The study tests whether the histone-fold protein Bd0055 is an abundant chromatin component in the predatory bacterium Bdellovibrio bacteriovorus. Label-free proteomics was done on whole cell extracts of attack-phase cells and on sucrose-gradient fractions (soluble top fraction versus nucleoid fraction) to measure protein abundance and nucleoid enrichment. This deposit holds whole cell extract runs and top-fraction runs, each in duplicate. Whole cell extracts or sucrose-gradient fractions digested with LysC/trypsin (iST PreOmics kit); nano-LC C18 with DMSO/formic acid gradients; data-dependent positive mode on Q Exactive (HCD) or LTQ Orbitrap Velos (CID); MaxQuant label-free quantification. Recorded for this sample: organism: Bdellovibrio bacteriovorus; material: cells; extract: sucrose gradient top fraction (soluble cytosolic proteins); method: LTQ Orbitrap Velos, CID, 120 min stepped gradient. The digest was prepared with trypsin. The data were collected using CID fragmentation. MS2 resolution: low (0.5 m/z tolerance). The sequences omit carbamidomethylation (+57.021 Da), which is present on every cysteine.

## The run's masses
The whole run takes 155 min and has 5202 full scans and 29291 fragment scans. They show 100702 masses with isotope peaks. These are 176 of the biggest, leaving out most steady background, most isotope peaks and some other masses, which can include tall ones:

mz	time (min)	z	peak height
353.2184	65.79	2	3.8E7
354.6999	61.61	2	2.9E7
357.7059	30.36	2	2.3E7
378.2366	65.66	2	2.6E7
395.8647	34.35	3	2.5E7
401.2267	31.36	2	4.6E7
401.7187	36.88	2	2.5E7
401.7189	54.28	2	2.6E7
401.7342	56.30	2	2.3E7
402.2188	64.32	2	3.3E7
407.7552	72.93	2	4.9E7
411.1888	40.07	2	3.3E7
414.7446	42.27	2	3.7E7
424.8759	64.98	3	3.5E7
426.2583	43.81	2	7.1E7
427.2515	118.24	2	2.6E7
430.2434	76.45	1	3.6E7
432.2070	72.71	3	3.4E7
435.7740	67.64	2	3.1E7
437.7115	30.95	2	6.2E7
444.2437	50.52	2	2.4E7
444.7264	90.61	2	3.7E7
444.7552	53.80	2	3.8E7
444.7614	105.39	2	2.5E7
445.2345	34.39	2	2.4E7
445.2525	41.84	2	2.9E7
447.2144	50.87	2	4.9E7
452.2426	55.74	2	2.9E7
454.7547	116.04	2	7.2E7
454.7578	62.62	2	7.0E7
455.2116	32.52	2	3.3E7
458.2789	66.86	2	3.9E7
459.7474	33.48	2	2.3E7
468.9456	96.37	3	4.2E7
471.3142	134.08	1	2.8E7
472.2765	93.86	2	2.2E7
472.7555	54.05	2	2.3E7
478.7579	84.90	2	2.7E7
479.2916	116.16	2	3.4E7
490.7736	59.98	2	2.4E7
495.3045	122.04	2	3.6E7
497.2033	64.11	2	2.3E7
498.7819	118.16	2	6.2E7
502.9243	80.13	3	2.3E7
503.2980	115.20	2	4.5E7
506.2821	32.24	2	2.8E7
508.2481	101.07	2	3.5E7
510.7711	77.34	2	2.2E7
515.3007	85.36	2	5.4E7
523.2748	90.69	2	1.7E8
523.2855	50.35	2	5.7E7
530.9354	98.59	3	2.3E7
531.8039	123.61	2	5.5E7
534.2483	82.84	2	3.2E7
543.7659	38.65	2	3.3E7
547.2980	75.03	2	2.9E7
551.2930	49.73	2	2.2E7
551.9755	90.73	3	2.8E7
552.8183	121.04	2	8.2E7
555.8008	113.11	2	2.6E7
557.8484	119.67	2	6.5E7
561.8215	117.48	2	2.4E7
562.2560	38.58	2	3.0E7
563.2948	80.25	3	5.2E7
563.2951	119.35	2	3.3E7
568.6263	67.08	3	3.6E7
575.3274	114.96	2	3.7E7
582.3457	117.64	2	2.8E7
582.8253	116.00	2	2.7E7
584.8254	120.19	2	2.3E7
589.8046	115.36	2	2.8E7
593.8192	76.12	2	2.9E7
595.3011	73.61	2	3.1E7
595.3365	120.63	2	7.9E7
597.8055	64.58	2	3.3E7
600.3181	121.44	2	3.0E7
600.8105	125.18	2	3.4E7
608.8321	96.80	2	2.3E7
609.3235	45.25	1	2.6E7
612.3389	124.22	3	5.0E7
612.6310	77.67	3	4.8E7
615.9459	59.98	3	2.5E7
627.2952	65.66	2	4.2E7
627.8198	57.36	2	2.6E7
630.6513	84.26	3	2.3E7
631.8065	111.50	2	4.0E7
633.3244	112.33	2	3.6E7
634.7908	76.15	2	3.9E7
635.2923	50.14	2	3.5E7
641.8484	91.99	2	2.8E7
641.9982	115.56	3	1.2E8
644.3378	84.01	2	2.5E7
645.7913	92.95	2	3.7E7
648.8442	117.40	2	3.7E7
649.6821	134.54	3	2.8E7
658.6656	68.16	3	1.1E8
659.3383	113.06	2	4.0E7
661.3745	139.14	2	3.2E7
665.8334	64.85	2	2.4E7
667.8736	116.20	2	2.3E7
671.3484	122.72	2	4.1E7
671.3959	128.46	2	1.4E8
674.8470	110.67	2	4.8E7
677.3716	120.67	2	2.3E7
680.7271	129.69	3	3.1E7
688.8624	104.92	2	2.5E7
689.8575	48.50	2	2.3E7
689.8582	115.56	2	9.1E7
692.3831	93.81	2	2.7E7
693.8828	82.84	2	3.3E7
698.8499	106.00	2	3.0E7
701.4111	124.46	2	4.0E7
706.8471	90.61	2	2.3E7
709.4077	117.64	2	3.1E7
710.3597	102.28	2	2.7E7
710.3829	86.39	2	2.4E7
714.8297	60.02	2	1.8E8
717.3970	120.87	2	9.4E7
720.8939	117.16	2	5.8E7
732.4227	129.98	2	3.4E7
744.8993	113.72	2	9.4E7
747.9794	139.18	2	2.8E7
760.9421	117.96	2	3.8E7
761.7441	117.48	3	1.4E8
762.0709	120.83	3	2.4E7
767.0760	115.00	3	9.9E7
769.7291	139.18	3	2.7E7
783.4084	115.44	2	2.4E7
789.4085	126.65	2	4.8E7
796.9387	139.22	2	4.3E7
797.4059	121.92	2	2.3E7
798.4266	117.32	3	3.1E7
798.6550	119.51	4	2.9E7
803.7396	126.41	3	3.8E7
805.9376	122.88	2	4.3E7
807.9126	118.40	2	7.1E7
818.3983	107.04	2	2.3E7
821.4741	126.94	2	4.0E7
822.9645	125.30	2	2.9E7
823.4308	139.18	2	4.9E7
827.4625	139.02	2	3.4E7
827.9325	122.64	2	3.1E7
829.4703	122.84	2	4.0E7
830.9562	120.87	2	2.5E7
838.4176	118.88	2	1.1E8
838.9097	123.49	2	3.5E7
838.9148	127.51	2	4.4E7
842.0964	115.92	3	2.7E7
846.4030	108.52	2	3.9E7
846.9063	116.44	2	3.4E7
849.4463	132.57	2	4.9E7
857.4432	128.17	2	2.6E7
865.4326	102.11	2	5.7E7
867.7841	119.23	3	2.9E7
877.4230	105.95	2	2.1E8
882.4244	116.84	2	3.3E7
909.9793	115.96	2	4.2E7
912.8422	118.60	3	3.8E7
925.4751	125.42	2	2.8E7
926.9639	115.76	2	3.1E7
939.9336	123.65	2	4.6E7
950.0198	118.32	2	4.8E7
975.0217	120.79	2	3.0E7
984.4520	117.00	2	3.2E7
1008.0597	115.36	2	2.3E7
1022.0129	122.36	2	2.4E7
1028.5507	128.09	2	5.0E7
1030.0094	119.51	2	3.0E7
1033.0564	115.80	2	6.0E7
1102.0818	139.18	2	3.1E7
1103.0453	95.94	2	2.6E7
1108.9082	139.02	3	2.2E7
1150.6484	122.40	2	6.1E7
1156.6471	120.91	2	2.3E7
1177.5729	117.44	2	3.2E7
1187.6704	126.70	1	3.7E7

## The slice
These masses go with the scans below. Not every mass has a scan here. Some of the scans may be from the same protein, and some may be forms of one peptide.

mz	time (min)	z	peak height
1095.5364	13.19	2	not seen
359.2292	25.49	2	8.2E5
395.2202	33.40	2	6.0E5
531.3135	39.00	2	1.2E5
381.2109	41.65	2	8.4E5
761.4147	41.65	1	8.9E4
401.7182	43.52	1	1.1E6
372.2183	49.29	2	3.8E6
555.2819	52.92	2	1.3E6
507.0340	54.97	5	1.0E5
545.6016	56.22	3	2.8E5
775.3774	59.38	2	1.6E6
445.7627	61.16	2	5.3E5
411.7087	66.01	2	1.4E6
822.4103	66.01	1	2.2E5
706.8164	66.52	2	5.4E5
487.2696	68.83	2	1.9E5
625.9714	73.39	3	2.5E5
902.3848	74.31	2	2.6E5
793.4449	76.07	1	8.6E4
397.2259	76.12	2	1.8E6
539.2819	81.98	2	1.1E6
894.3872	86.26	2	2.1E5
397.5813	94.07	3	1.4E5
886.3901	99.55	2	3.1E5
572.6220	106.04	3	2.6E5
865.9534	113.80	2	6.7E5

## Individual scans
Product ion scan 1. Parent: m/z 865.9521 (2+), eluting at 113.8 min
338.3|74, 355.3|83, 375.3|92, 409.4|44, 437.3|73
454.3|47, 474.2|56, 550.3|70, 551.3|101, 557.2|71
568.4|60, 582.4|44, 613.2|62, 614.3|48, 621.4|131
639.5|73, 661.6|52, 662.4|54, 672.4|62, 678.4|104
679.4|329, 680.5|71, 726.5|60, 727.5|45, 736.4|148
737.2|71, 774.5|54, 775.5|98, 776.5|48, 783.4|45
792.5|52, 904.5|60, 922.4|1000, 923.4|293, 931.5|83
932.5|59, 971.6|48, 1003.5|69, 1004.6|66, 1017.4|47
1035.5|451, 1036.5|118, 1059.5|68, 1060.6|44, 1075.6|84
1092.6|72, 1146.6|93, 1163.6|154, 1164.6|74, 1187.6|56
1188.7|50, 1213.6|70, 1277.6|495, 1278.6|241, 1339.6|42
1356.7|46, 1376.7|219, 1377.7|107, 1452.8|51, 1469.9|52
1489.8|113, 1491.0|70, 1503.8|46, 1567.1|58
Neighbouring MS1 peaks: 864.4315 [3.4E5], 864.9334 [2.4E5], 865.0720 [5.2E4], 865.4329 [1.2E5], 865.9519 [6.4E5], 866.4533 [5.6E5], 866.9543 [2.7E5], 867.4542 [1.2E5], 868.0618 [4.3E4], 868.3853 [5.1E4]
Peak assignments:
y3 375.3
y4 474.2
y5 621.4
y6 736.4
y8 922.4
y9 1035.5
y10 1163.6
y10(2+) 582.4
y11 1277.6
y11(2+) 639.5
y12 1376.7
y13 1489.8
b3 355.3
b4 454.3
b5 568.4
b12 1356.7
b13 1469.9
y8-H2O 904.5
y10-NH3 1146.6
b3-NH3 338.3
b4-NH3 437.3
b5-H2O 550.3
b5-NH3 551.3
b6-H2O 678.4
b6-NH3 679.4
b7-NH3 792.5
b10-H2O 1092.6
b12-NH3 1339.6
b13-NH3 1452.8
b6-NH3 M+1 680.5
y6 M+1 737.2
y8 M+1 923.4
y9 M+1 1036.5
y10 M+1 1164.6
y11 M+1 1278.6
y12 M+1 1377.7
y13 M+1 1491.0
Assignment: QLLVNQLGEDM(+15.99)VLDK, probability 99%
Source protein: Penicillin-binding protein 1A (mrcA, Q6MRC8)

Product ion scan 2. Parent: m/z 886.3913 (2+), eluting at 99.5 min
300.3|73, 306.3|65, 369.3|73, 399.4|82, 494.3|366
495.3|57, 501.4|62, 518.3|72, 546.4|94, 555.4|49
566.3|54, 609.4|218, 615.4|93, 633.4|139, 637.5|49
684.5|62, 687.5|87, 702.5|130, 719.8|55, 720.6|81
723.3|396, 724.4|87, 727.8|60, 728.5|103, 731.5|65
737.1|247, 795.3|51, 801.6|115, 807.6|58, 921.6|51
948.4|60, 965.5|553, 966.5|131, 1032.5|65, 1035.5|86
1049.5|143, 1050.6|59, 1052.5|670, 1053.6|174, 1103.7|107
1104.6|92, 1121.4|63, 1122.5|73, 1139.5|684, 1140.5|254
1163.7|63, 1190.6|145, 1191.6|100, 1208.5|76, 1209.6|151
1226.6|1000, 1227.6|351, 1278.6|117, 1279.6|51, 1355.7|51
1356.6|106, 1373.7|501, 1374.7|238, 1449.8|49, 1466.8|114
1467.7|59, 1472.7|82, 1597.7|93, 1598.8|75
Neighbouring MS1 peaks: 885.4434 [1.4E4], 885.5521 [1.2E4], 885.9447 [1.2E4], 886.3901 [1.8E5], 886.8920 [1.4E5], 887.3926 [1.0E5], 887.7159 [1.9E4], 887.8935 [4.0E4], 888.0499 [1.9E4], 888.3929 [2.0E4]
Peak assignments:
y2 306.3
y4 494.3
y5 609.4
y6 723.3
y8 965.5
y9 1052.5
y10 1139.5
y11 1226.6
y12 1373.7
y12(2+) 687.5
y13 1472.7
y13(2+) 737.1
y14(2+) 801.6
b3 300.3
b4 399.4
b5 546.4
b6 633.4
b7 720.6
b8 807.6
b9 921.6
b10 1049.5
b11 1163.7
b12 1278.6
b14 1466.8
b15 1597.7
y8-NH3 948.4
y9-NH3 1035.5
y10-H2O 1121.4
y10-NH3 1122.5
y11-H2O 1208.5
y11-NH3 1209.6
y12-H2O 1355.7
y12-NH3 1356.6
b6-H2O 615.4
b7-H2O 702.5
b10-NH3 1032.5
b14-NH3 1449.8
a5 518.3
y4 M+1 495.3
y6 M+1 724.4
y8 M+1 966.5
b10 M+1 1050.6
y9 M+1 1053.6
y10 M+1 1140.5
y11 M+1 1227.6
b12 M+1 1279.6
y12 M+1 1374.7
b14 M+1 1467.7
b15 M+1 1598.8
Assignment: GIEVFSSSNQNDGMMR, probability 99%
Source protein: Lipoprotein (Bd2032, Q6MLH8)

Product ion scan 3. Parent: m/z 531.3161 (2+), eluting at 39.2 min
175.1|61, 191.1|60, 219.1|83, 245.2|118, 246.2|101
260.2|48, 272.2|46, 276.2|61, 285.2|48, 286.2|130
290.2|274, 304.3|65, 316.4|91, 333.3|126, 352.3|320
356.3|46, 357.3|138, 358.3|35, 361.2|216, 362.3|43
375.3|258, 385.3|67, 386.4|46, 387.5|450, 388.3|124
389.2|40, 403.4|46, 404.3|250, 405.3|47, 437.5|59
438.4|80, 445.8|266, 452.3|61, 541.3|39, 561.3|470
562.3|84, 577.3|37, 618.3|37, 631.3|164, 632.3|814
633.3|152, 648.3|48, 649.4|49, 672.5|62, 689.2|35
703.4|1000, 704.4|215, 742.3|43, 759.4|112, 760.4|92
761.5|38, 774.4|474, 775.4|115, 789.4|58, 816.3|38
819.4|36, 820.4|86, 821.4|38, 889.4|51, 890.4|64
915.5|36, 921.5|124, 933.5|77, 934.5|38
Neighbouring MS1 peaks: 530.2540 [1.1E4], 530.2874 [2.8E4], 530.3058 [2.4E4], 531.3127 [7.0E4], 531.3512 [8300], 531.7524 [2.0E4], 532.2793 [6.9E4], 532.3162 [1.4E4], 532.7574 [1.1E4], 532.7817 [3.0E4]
Peak assignments: none made
Assignment: no confident match

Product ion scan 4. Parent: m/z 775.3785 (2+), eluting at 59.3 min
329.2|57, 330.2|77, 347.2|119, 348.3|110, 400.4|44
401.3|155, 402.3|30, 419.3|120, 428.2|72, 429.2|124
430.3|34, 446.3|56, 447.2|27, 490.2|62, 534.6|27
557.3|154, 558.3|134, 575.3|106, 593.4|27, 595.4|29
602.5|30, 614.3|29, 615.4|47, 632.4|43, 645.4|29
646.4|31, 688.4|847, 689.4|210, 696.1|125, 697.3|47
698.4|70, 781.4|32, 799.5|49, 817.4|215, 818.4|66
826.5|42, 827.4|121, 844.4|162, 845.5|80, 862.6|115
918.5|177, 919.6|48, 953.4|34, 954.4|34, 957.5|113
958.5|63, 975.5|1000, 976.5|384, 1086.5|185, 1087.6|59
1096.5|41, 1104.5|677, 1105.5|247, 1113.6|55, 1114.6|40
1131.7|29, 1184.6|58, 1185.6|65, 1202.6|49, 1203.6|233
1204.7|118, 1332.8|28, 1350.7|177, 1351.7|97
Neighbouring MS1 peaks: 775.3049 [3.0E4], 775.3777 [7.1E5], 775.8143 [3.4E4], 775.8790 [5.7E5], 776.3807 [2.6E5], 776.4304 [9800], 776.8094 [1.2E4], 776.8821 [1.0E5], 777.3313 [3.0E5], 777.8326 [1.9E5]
Peak assignments:
y3 348.3
y4 419.3
y5 490.2
y7 688.4
y8 817.4
y9 918.5
y10 975.5
y11 1104.5
y12 1203.6
y13 1350.7
b3 347.2
b4 446.3
b5 575.3
b6 632.4
b8 862.6
b12 1202.6
y4-H2O 401.3
y8-H2O 799.5
y10-H2O 957.5
y11-H2O 1086.5
y13-H2O 1332.8
b3-H2O 329.2
b4-H2O 428.2
b4-NH3 429.2
b5-H2O 557.3
b6-H2O 614.3
b6-NH3 615.4
b8-H2O 844.4
b11-H2O 1113.6
b12-H2O 1184.6
b4-NH3 M+1 430.3
y7 M+1 689.4
y8 M+1 818.4
y9 M+1 919.6
y10 M+1 976.5
y11 M+1 1105.5
y12 M+1 1204.7
y13 M+1 1351.7
Assignment: QAFVEGTEPTAASNK, probability 99%
Source protein: Penicillin-binding protein 1A (mrcA, Q6MRC8)

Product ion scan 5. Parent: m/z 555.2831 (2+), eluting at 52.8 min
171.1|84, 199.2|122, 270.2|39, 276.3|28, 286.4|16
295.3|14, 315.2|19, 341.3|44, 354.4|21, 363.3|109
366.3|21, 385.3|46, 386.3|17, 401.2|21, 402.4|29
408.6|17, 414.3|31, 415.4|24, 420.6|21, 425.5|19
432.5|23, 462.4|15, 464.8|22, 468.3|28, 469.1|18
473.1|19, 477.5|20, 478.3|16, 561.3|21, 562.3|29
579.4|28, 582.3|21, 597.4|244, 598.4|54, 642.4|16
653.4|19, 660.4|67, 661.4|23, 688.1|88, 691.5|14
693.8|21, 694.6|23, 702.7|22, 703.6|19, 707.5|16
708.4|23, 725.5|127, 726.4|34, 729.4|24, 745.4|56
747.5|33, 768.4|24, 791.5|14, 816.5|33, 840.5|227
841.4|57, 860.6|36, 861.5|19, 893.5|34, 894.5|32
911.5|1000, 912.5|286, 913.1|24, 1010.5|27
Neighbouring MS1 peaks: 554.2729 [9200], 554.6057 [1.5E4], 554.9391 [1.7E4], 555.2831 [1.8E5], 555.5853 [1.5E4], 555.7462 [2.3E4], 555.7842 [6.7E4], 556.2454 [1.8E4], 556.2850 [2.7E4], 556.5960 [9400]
Peak assignments:
y2 276.3
y3 363.3
y5 597.4
y6 725.5
y7 840.5
y8 911.5
y9 1010.5
b2 199.2
b3 270.2
b4 385.3
b6 660.4
b7 747.5
y5-H2O 579.4
y6-NH3 708.4
y8-H2O 893.5
b6-H2O 642.4
b7-H2O 729.4
b8-H2O 816.5
a2 171.1
b4 M+1 386.3
y5 M+1 598.4
b6 M+1 661.4
y6 M+1 726.4
y7 M+1 841.4
y8 M+1 912.5
Assignment: VVADQFSSTR, probability 99%
Source protein: Penicillin-binding protein 1A (mrcA, Q6MRC8)

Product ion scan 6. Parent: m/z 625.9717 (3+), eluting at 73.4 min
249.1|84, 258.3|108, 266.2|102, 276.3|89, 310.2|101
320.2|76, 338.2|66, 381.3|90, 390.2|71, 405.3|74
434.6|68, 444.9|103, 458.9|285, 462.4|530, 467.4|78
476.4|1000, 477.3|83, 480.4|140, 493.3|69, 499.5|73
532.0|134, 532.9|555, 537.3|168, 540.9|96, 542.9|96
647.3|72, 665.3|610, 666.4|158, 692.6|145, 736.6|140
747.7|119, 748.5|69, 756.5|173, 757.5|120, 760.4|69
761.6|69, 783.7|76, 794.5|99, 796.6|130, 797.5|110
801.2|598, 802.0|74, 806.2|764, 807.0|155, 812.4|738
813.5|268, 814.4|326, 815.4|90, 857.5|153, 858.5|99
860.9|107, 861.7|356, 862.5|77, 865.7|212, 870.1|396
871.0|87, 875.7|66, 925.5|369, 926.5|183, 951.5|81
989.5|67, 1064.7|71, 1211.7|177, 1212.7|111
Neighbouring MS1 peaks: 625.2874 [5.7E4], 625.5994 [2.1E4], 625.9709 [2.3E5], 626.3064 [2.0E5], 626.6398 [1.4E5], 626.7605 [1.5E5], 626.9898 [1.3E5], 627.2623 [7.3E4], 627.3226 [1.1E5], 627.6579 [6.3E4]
Peak assignments:
y2 276.3
y3 405.3
y5 665.3
y6 812.4
y7 925.5
y8(2+) 532.0
y11(2+) 692.6
y12(2+) 756.5
y13(2+) 806.2
y14(2+) 870.1
b2 266.2
b4 493.3
b7 814.4
b8 951.5
b8(2+) 476.4
b9 1064.7
b9(2+) 532.9
b10 1211.7
b12(2+) 736.6
b13(2+) 801.2
b14(2+) 865.7
y2-H2O 258.3
y5-H2O 647.3
y6-H2O 794.5
y14-H2O(2+) 860.9
b2-NH3 249.1
b8-H2O(2+) 467.4
y5 M+1 666.4
y6 M+1 813.5
b7 M+1 815.4
y7 M+1 926.5
b10 M+1 1212.7
Assignment: HQVQYTGHLFPYEEK, probability 99%
Source protein: Cys-tRNA(Pro)/Cys-tRNA(Cys) deacylase (Bd2844, Q6MJD5)

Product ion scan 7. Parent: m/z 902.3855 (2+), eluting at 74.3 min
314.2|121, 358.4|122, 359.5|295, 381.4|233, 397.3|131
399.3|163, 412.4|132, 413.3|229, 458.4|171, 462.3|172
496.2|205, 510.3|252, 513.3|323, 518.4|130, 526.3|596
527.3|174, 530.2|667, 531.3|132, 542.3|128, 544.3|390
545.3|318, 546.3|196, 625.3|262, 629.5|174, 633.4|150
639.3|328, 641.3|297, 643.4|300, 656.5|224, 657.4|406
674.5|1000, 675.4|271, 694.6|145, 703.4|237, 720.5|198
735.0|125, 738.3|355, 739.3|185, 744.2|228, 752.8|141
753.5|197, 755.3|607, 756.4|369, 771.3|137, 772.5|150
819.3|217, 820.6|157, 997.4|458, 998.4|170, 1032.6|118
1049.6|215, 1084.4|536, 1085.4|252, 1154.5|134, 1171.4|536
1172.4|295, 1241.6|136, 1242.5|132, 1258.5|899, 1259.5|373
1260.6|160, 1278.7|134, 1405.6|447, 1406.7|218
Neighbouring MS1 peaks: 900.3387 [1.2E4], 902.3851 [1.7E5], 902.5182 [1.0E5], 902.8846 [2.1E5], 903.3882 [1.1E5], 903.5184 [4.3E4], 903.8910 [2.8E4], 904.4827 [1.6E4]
Compared with scan 2, this peptide measures about 31.99 Da heavier. Shared peaks include scan 2's b4, b5, b6, b7, b10 and b12. Shifted by that mass: scan 2's y4 to 526.3, y5 to 641.3, y6 to 755.3, y8 to 997.4, y9 to 1084.4.
Peak assignments:
y4 526.3
y5 641.3
y6 755.3
y8 997.4
y9 1084.4
y10 1171.4
y11 1258.5
y12 1405.6
y13(2+) 752.8
b4 399.3
b5 546.3
b6 633.4
b7 720.5
b10 1049.6
b12 1278.7
y10-NH3 1154.5
a5 518.4
y12(2+) or b7-NH3 703.4
y4 M+1 527.3
y6 M+1 756.4
y8 M+1 998.4
y9 M+1 1085.4
y10 M+1 1172.4
y11 M+1 1259.5
y12 M+1 1406.7
Assignment: GIEVFSSSNQNDGM(+15.99)M(+15.99)R, probability 99%
Source protein: Lipoprotein (Bd2032, Q6MLH8)

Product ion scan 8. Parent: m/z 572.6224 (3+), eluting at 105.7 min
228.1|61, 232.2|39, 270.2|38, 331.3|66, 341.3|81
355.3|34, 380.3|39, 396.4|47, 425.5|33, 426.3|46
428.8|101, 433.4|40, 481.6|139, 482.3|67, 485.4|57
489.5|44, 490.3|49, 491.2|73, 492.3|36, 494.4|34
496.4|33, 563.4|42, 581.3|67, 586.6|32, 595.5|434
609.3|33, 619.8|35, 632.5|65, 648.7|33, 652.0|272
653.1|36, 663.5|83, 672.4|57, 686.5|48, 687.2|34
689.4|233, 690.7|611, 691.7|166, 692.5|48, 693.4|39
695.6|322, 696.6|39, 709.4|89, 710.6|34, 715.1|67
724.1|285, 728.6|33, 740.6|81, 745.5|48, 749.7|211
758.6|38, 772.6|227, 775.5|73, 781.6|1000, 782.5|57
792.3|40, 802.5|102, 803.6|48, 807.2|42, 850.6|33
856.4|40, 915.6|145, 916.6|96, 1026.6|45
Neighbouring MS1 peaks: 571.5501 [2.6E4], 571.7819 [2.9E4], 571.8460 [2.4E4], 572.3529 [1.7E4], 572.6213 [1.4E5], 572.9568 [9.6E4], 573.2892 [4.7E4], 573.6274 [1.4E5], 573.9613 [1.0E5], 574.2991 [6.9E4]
Peak assignments:
y2 232.2
y3 331.3
y5 581.3
y6 709.4
y7 856.4
y7(2+) 428.8
y8(2+) 485.4
y9 1026.6
y10(2+) 595.5
y11(2+) 652.0
y12(2+) 695.6
y13(2+) 724.1
y14(2+) 781.6
b3 270.2
y14-H2O(2+) 772.6
b7-H2O 672.4
y6 M+1 710.6
Assignment: GPN(+0.98)GSLYGLM(+15.99)QLHVGR, probability 98%
Source protein: Transglycosylase SLT domain-containing protein (Bd1220, Q6MNM6)

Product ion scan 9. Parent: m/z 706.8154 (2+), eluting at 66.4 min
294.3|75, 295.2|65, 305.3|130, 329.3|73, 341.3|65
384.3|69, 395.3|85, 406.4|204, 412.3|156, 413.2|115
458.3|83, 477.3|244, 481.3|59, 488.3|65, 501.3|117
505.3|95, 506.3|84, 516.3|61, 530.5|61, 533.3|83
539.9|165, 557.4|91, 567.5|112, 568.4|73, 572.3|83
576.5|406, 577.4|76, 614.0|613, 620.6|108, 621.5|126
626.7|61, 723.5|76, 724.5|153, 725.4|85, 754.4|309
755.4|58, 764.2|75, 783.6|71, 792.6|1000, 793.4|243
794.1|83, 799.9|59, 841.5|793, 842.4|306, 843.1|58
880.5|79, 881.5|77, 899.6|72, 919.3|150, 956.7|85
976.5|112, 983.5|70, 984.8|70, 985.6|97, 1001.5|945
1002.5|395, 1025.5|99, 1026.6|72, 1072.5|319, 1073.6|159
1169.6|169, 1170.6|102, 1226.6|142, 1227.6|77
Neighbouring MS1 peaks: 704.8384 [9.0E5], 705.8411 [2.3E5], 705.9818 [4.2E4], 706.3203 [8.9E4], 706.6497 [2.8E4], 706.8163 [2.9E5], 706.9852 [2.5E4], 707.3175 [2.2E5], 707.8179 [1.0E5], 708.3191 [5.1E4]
Peak assignments:
y3 305.3
y4 406.4
y5 477.3
y7 754.4
y8 841.5
y9 1001.5
y9(2+) 501.3
y10 1072.5
y11 1169.6
y12 1226.6
y12(2+) 614.0
b3 341.3
b4 412.3
b5 572.3
y9-H2O 983.5
y11-H2O(2+) 576.5
b8-NH3 919.3
a4 384.3
y8 M+1 842.4
y9 M+1 1002.5
y10 M+1 1073.6
y11 M+1 1170.6
y12 M+1 1227.6
Assignment: WGPACSNYATGTK, probability 99%
Source protein: Transglycosylase SLT domain-containing protein (Bd1220, Q6MNM6)

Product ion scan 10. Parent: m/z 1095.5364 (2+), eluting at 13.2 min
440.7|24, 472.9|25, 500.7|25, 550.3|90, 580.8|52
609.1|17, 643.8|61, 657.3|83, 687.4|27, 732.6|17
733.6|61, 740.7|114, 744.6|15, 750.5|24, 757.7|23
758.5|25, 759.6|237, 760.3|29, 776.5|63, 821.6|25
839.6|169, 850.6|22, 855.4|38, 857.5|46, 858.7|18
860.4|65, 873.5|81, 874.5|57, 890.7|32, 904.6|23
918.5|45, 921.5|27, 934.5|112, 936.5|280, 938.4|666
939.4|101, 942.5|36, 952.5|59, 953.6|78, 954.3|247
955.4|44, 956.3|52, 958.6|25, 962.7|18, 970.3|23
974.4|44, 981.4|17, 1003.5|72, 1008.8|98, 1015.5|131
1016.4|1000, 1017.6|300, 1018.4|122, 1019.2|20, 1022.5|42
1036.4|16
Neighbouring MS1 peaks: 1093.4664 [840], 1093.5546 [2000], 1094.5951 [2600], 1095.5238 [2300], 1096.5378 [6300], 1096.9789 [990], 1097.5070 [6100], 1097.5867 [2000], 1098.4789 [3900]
Peak assignments: none made
Assignment: unidentified

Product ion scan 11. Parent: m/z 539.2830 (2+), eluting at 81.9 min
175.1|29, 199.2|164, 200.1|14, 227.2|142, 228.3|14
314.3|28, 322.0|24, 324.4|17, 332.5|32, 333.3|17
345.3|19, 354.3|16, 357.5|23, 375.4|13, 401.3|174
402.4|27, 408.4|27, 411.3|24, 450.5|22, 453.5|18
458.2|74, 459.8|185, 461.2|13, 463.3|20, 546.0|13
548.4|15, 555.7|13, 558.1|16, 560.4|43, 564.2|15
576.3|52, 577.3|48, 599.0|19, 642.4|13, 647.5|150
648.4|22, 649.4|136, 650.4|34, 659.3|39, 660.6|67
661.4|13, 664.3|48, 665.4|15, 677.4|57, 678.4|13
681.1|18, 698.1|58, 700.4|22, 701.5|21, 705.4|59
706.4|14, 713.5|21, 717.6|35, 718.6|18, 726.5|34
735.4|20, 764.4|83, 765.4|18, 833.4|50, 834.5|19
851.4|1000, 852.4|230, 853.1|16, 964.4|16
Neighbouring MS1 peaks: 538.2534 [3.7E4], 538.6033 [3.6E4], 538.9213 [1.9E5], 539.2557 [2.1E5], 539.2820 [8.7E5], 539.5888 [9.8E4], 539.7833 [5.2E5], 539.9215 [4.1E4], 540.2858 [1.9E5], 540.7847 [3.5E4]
Peak assignments:
y1 175.1
y3 401.3
y5 649.4
y6 764.4
y7 851.4
b2 227.2
b3 314.3
b5 576.3
b6 677.4
y7-H2O 833.4
b4-H2O 411.3
b6-H2O 659.3
a2 199.2
y3 M+1 402.4
y5 M+1 650.4
b6 M+1 678.4
y6 M+1 765.4
y7 M+1 852.4
Assignment: LISDFTPER, probability 99%
Source protein: Penicillin-binding protein 1A (mrcA, Q6MRC8)

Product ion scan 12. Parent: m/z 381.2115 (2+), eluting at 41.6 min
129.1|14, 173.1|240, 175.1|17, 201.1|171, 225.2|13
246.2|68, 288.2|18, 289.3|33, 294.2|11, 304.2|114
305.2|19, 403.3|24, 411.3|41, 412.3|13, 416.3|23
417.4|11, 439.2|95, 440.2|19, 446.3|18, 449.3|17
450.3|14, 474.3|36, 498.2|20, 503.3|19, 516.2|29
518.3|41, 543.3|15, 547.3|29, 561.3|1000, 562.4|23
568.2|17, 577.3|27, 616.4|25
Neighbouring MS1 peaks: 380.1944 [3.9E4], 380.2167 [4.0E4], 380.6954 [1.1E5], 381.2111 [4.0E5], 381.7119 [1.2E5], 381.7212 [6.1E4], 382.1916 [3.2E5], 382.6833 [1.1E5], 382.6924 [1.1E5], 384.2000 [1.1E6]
Peak assignments:
y2 246.2
y4 474.3
y5 561.3
b2 201.1
b5 516.2
b5-H2O 498.2
a2 173.1
y5 M+1 562.4
Assignment: TVSLDAR, probability 95%
Source protein: Penicillin-binding protein 1A (mrcA, Q6MRC8)

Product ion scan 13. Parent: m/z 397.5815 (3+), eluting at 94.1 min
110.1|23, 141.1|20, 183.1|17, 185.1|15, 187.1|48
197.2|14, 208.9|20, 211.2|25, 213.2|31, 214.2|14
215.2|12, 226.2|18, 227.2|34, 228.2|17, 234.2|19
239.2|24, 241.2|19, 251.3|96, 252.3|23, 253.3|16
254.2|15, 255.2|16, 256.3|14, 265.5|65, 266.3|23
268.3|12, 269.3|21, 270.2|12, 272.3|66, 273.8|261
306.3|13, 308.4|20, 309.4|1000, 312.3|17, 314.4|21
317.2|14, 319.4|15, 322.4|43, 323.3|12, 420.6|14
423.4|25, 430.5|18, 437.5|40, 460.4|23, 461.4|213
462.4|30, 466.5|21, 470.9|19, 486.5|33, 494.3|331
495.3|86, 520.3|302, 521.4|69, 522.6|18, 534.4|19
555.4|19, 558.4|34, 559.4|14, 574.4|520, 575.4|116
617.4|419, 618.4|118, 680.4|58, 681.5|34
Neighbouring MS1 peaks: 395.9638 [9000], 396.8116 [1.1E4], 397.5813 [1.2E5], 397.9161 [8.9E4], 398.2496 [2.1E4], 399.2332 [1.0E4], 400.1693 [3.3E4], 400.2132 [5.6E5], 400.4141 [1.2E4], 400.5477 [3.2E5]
Peak assignments:
y3 423.4
y4 520.3
y5 617.4
y5(2+) 309.4
b2 251.3
b4 461.4
b5 574.4
b8(2+) 466.5
imm. H 110.1
b4 M+1 462.4
y4 M+1 521.4
b5 M+1 575.4
y5 M+1 618.4
Assignment: LHPLLPPYIK, probability 99%
Source protein: Penicillin-binding protein 1A (mrcA, Q6MRC8)

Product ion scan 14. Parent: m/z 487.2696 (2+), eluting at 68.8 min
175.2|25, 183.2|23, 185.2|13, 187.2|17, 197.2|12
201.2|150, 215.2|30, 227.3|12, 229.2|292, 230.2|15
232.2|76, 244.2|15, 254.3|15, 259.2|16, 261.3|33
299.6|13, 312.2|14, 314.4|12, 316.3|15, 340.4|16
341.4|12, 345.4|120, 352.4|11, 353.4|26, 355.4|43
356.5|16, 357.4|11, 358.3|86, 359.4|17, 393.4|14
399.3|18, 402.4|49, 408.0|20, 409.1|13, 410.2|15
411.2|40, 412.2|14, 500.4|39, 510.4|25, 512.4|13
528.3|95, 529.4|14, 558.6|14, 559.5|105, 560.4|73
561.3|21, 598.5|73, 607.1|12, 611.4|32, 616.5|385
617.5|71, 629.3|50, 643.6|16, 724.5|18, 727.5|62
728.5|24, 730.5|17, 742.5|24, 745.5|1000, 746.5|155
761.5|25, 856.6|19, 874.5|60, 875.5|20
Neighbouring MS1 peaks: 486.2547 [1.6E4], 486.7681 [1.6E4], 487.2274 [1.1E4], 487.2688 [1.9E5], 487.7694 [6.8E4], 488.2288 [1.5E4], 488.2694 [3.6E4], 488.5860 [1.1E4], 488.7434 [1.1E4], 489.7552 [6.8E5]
Peak assignments:
y1 175.2
y2 232.2
y3 345.4
y5 559.5
y6 616.5
y7 745.5
y8 874.5
b2 229.2
b3 358.3
b5 528.3
b6 629.3
b7 742.5
y2-NH3 215.2
y6-H2O 598.5
y7-H2O 727.5
b5-H2O 510.4
b6-H2O 611.4
a2 201.2
a5 500.4
b3 M+1 359.4
b5 M+1 529.4
y6 M+1 617.5
y7 M+1 746.5
y8 M+1 875.5
Assignment: VEEGLTLGR, probability 99%
Source protein: FHA domain-containing protein (Bd0031, Q6MRP4)

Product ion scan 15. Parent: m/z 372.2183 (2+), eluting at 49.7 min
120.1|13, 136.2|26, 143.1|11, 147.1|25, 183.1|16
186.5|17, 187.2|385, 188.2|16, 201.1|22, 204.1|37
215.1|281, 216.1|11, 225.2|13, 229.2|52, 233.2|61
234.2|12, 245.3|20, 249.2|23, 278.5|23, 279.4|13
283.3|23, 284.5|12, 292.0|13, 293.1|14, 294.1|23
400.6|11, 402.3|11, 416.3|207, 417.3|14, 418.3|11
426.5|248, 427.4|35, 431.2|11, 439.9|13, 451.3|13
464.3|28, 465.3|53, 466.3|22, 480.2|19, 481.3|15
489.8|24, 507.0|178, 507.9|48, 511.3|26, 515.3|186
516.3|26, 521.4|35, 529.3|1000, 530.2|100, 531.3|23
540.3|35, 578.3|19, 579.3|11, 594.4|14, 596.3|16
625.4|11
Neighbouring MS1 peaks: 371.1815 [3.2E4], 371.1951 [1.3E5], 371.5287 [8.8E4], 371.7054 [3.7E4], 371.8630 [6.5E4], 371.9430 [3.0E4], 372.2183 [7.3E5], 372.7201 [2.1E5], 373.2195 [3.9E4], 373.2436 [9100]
Peak assignments:
y1 147.1
y2 204.1
y4 416.3
y5 529.3
b2 215.1
b5 540.3
y5-H2O 511.3
a2 187.2
y4 M+1 417.3
y5 M+1 530.2
Assignment: TILPDGK, probability 75%
Source protein: Penicillin-binding protein 1A (mrcA, Q6MRC8), if the peptide is right

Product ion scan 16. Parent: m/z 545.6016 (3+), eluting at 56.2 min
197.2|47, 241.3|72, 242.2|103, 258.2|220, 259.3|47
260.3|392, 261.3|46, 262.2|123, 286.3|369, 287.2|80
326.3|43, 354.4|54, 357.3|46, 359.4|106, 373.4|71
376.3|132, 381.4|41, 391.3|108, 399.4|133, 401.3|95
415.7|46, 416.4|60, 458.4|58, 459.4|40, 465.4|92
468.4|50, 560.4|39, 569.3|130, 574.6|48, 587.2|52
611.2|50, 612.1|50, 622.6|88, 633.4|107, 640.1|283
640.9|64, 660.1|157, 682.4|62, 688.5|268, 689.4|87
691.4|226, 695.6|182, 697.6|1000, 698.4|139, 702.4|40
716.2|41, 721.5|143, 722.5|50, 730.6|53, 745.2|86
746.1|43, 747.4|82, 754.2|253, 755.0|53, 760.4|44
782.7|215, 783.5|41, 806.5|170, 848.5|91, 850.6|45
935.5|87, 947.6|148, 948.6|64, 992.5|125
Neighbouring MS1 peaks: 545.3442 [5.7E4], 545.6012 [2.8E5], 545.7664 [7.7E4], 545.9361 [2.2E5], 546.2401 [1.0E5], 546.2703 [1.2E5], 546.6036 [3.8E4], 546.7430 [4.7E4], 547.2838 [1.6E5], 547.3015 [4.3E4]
Peak assignments:
y5 574.6
y6 721.5
y7 850.6
y8 947.6
y11(2+) 640.1
y12(2+) 697.6
y13(2+) 754.2
y14(2+) 782.7
b3 242.2
b4 357.3
b7 688.5
b12(2+) 660.1
b13(2+) 695.6
y8-H2O(2+) or y12(3+) 465.4
b14(2+) or y13-H2O(2+) 745.2
b7 M+1 689.4
y6 M+1 722.5
y8 M+1 948.6
Assignment: AGLDGHHPEFQEAVK, probability 99%
Source protein: HAD family hydrolase (Bd3106, Q6MIP5)

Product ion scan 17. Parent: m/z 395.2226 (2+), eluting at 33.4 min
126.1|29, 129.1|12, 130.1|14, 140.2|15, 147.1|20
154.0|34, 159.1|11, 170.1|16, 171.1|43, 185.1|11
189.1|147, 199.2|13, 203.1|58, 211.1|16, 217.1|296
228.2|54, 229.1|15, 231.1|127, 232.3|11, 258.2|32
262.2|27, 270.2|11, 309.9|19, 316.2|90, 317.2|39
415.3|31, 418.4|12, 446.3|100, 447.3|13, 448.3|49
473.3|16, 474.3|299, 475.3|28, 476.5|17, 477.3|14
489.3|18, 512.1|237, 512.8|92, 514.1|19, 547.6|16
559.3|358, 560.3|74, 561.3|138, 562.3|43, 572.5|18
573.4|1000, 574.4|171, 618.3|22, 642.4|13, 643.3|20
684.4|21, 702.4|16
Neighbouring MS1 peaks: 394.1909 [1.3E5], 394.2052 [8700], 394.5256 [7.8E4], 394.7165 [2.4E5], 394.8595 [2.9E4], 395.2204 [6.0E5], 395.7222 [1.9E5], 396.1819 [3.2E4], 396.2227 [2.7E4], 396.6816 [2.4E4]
Peak assignments:
y1 147.1
y4 474.3
y5 573.4
b2 217.1
b3 316.2
b4 415.3
b6 643.3
y2-H2O 258.2
y6-H2O 684.4
a2 189.1
y4 M+1 475.3
y5 M+1 574.4
Assignment: SEVVVEK, probability 99%
Source protein: Lipoprotein (Bd2032, Q6MLH8)

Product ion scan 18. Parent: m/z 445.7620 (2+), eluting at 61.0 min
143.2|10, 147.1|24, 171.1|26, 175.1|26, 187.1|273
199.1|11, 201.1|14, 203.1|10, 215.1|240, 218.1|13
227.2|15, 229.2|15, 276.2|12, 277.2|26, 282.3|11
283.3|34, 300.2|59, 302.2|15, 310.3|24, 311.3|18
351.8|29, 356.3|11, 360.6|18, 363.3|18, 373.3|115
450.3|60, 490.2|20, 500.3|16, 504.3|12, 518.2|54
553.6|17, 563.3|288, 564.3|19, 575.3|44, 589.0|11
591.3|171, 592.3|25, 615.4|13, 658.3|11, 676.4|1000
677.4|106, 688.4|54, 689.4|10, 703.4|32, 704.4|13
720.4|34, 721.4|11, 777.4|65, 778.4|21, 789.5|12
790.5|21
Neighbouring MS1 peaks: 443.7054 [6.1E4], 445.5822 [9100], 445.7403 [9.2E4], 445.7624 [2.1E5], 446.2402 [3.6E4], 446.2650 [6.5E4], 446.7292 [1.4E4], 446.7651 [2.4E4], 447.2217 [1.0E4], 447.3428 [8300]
Peak assignments:
y1 147.1
y4 450.3
y5 563.3
y6 676.4
b2 215.1
b3-H2O 310.3
a2 187.1
a3 300.2
y5 M+1 564.3
y6 M+1 677.4
Assignment: TLLLSSEK, probability 99%
Source protein: Penicillin-binding protein 1A (mrcA, Q6MRC8)

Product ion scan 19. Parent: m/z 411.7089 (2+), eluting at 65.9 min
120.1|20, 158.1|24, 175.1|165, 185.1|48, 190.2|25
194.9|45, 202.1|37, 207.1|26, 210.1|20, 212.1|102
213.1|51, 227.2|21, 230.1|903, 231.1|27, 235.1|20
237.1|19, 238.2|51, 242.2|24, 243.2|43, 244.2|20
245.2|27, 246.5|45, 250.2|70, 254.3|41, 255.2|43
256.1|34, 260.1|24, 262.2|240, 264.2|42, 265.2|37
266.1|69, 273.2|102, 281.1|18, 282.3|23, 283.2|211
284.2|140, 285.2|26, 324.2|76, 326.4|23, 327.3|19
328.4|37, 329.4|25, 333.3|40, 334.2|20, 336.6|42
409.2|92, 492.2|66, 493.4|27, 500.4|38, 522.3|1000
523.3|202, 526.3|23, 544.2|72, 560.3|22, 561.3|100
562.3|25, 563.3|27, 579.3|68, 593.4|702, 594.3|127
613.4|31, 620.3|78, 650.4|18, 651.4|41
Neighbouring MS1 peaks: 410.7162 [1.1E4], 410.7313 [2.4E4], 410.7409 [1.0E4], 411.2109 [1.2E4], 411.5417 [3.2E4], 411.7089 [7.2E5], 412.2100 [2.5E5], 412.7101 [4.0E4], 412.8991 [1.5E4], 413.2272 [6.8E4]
Peak assignments:
y1 175.1
y2 262.2
y3 409.2
y4 522.3
y5 593.4
b2 230.1
b5 561.3
y1-NH3 158.1
b2-H2O 212.1
b3-H2O 283.2
b5-NH3 544.2
a2 202.1
a3 273.2
imm. F 120.1
y4 M+1 523.3
b5 M+1 562.3
y5 M+1 594.3
Assignment: DNALFSR, probability 99%
Source protein: Transglycosylase SLT domain-containing protein (Bd1220, Q6MNM6)

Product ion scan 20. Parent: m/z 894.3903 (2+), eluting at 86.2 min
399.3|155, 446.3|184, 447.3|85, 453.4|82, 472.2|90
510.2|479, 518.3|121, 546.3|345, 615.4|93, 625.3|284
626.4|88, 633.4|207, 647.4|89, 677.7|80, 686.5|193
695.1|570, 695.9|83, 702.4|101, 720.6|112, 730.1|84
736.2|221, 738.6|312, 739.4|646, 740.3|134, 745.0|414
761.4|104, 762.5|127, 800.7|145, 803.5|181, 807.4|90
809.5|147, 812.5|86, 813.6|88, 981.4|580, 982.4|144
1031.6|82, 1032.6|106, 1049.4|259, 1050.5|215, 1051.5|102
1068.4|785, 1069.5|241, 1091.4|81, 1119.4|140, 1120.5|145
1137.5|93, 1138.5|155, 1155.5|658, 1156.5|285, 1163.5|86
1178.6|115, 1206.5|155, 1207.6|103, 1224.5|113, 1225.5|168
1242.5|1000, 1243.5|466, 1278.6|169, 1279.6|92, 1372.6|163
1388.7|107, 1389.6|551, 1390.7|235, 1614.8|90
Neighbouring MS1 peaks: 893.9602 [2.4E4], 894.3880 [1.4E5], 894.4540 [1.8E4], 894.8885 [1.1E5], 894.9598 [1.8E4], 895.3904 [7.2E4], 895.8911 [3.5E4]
Compared with scan 7, the neutral mass is about 15.99 Da lighter. Shared peaks include scan 7's b4, b5, b6, b10 and b12. Shifted by that mass: that scan's y4 to 510.2, y5 to 625.3, y6 to 739.4, y8 to 981.4, y9 to 1068.4.
Peak assignments:
y3 453.4
y4 510.2
y5 625.3
y6 739.4
y8 981.4
y9 1068.4
y10 1155.5
y11 1242.5
y12 1389.6
y12(2+) 695.1
y13(2+) 745.0
y14(2+) 809.5
b4 399.3
b5 546.3
b6 633.4
b8 807.4
b10 1049.4
b11 1163.5
b12 1278.6
y10-H2O 1137.5
y11-H2O 1224.5
y11-NH3 1225.5
b6-H2O 615.4
b7-H2O 702.4
b10-NH3 1032.6
a5 518.3
y5 M+1 626.4
y6 M+1 740.3
y8 M+1 982.4
y9 M+1 1069.5
y10 M+1 1156.5
y11 M+1 1243.5
b12 M+1 1279.6
y12 M+1 1390.7
Assignment: GIEVFSSSNQNDGM(+15.99)MR, probability 50%; GIEVFSSSNQNDGMM(+15.99)R, probability 45%
The peaks do not settle the modification site.
Source protein: Lipoprotein (Bd2032, Q6MLH8)

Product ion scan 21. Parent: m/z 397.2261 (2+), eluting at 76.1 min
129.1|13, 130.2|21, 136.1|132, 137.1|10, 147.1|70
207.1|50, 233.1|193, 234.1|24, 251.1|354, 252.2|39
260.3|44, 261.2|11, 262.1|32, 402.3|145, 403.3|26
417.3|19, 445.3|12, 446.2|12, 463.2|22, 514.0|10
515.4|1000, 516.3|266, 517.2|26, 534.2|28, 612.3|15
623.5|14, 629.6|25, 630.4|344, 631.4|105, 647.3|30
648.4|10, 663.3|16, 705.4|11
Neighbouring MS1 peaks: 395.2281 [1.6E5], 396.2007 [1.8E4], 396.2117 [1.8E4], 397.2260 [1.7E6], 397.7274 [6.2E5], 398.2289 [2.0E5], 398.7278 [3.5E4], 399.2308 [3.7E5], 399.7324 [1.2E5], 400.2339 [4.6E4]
Peak assignments:
y1 147.1
y2 260.3
y4 402.3
y5 515.4
y6 630.4
b4 463.2
b5 534.2
b6 647.3
y1-NH3 130.2
a2 251.1
y4 M+1 403.3
y6 M+1 631.4
b6 M+1 648.4
Assignment: YDLAAIK, probability 99%
Source protein: Penicillin-binding protein 1A (mrcA, Q6MRC8)

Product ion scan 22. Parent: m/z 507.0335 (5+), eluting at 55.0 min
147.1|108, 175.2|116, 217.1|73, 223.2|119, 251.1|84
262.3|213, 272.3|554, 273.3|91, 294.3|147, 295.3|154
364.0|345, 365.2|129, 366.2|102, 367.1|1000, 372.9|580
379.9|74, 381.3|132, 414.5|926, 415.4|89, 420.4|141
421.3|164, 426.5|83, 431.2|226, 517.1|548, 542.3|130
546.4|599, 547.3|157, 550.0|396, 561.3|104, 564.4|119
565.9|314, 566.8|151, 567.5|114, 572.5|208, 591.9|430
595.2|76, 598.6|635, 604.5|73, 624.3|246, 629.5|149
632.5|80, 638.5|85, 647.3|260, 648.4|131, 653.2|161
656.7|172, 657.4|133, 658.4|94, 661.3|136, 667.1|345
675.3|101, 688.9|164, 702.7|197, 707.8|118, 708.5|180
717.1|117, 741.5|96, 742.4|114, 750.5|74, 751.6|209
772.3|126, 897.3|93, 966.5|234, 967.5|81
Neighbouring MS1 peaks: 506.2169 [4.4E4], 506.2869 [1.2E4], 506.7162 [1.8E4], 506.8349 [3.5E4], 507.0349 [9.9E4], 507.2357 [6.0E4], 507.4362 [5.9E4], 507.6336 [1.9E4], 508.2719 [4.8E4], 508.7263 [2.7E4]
Peak assignments: none made
Assignment: unknown

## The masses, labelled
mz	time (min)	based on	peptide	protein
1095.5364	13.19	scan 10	unassigned	-
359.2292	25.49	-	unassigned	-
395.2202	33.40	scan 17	SEVVVEK	Lipoprotein (Q6MLH8)
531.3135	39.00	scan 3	unassigned	-
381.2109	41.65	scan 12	TVSLDAR	mrcA
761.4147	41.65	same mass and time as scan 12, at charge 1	TVSLDAR	mrcA
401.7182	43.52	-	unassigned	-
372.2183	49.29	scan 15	TILPDGK (uncertain)	mrcA, if the peptide is right
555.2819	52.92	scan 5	VVADQFSSTR	mrcA
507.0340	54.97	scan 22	unassigned	-
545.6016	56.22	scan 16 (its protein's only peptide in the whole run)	AGLDGHHPEFQEAVK	HAD family hydrolase (Q6MIP5) (rests on one peptide)
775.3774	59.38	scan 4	QAFVEGTEPTAASNK	mrcA
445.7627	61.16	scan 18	TLLLSSEK	mrcA
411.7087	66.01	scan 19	DNALFSR	Transglycosylase SLT domain-containing protein (Q6MNM6)
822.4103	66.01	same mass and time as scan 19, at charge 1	DNALFSR	Transglycosylase SLT domain-containing protein (Q6MNM6)
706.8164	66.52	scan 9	WGPACSNYATGTK	Transglycosylase SLT domain-containing protein (Q6MNM6)
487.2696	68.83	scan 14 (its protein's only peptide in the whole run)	VEEGLTLGR	FHA domain-containing protein (Q6MRP4) (rests on one peptide)
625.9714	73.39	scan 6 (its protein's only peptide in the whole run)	HQVQYTGHLFPYEEK	Cys-tRNA(Pro)/Cys-tRNA(Cys) deacylase (Q6MJD5) (rests on one peptide)
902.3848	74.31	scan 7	GIEVFSSSNQNDGM(+15.99)M(+15.99)R	Lipoprotein (Q6MLH8)
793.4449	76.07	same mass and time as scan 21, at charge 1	YDLAAIK	mrcA
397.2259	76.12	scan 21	YDLAAIK	mrcA
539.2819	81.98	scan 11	LISDFTPER	mrcA
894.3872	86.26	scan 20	GIEVFSSSNQNDGM(+15.99)MR (site uncertain)	Lipoprotein (Q6MLH8)
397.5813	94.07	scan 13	LHPLLPPYIK	mrcA
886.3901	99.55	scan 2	GIEVFSSSNQNDGMMR	Lipoprotein (Q6MLH8)
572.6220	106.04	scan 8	GPN(+0.98)GSLYGLM(+15.99)QLHVGR	Transglycosylase SLT domain-containing protein (Q6MNM6)
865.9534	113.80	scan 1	QLLVNQLGEDM(+15.99)VLDK	mrcA

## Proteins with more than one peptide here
- Scans 1, 4, 5, 11, 12, 13, 18 and 21: 8 peptides of Penicillin-binding protein 1A (mrcA, Q6MRC8). These scans cover residues 133-140, 274-288, 345-353, 375-384, 431-437, 453-462, 681-687 and 870-884 of its 898 residues. Scan 15 may belong here too.
- Scans 2, 7, 17 and 20: 2 peptides of Lipoprotein (Bd2032, Q6MLH8). These scans cover residues 35-41 and 76-91 of its 126 residues.
- Scans 8, 9 and 19: 3 peptides of Transglycosylase SLT domain-containing protein (Bd1220, Q6MNM6). These scans cover residues 65-77, 145-160 and 194-200 of its 265 residues.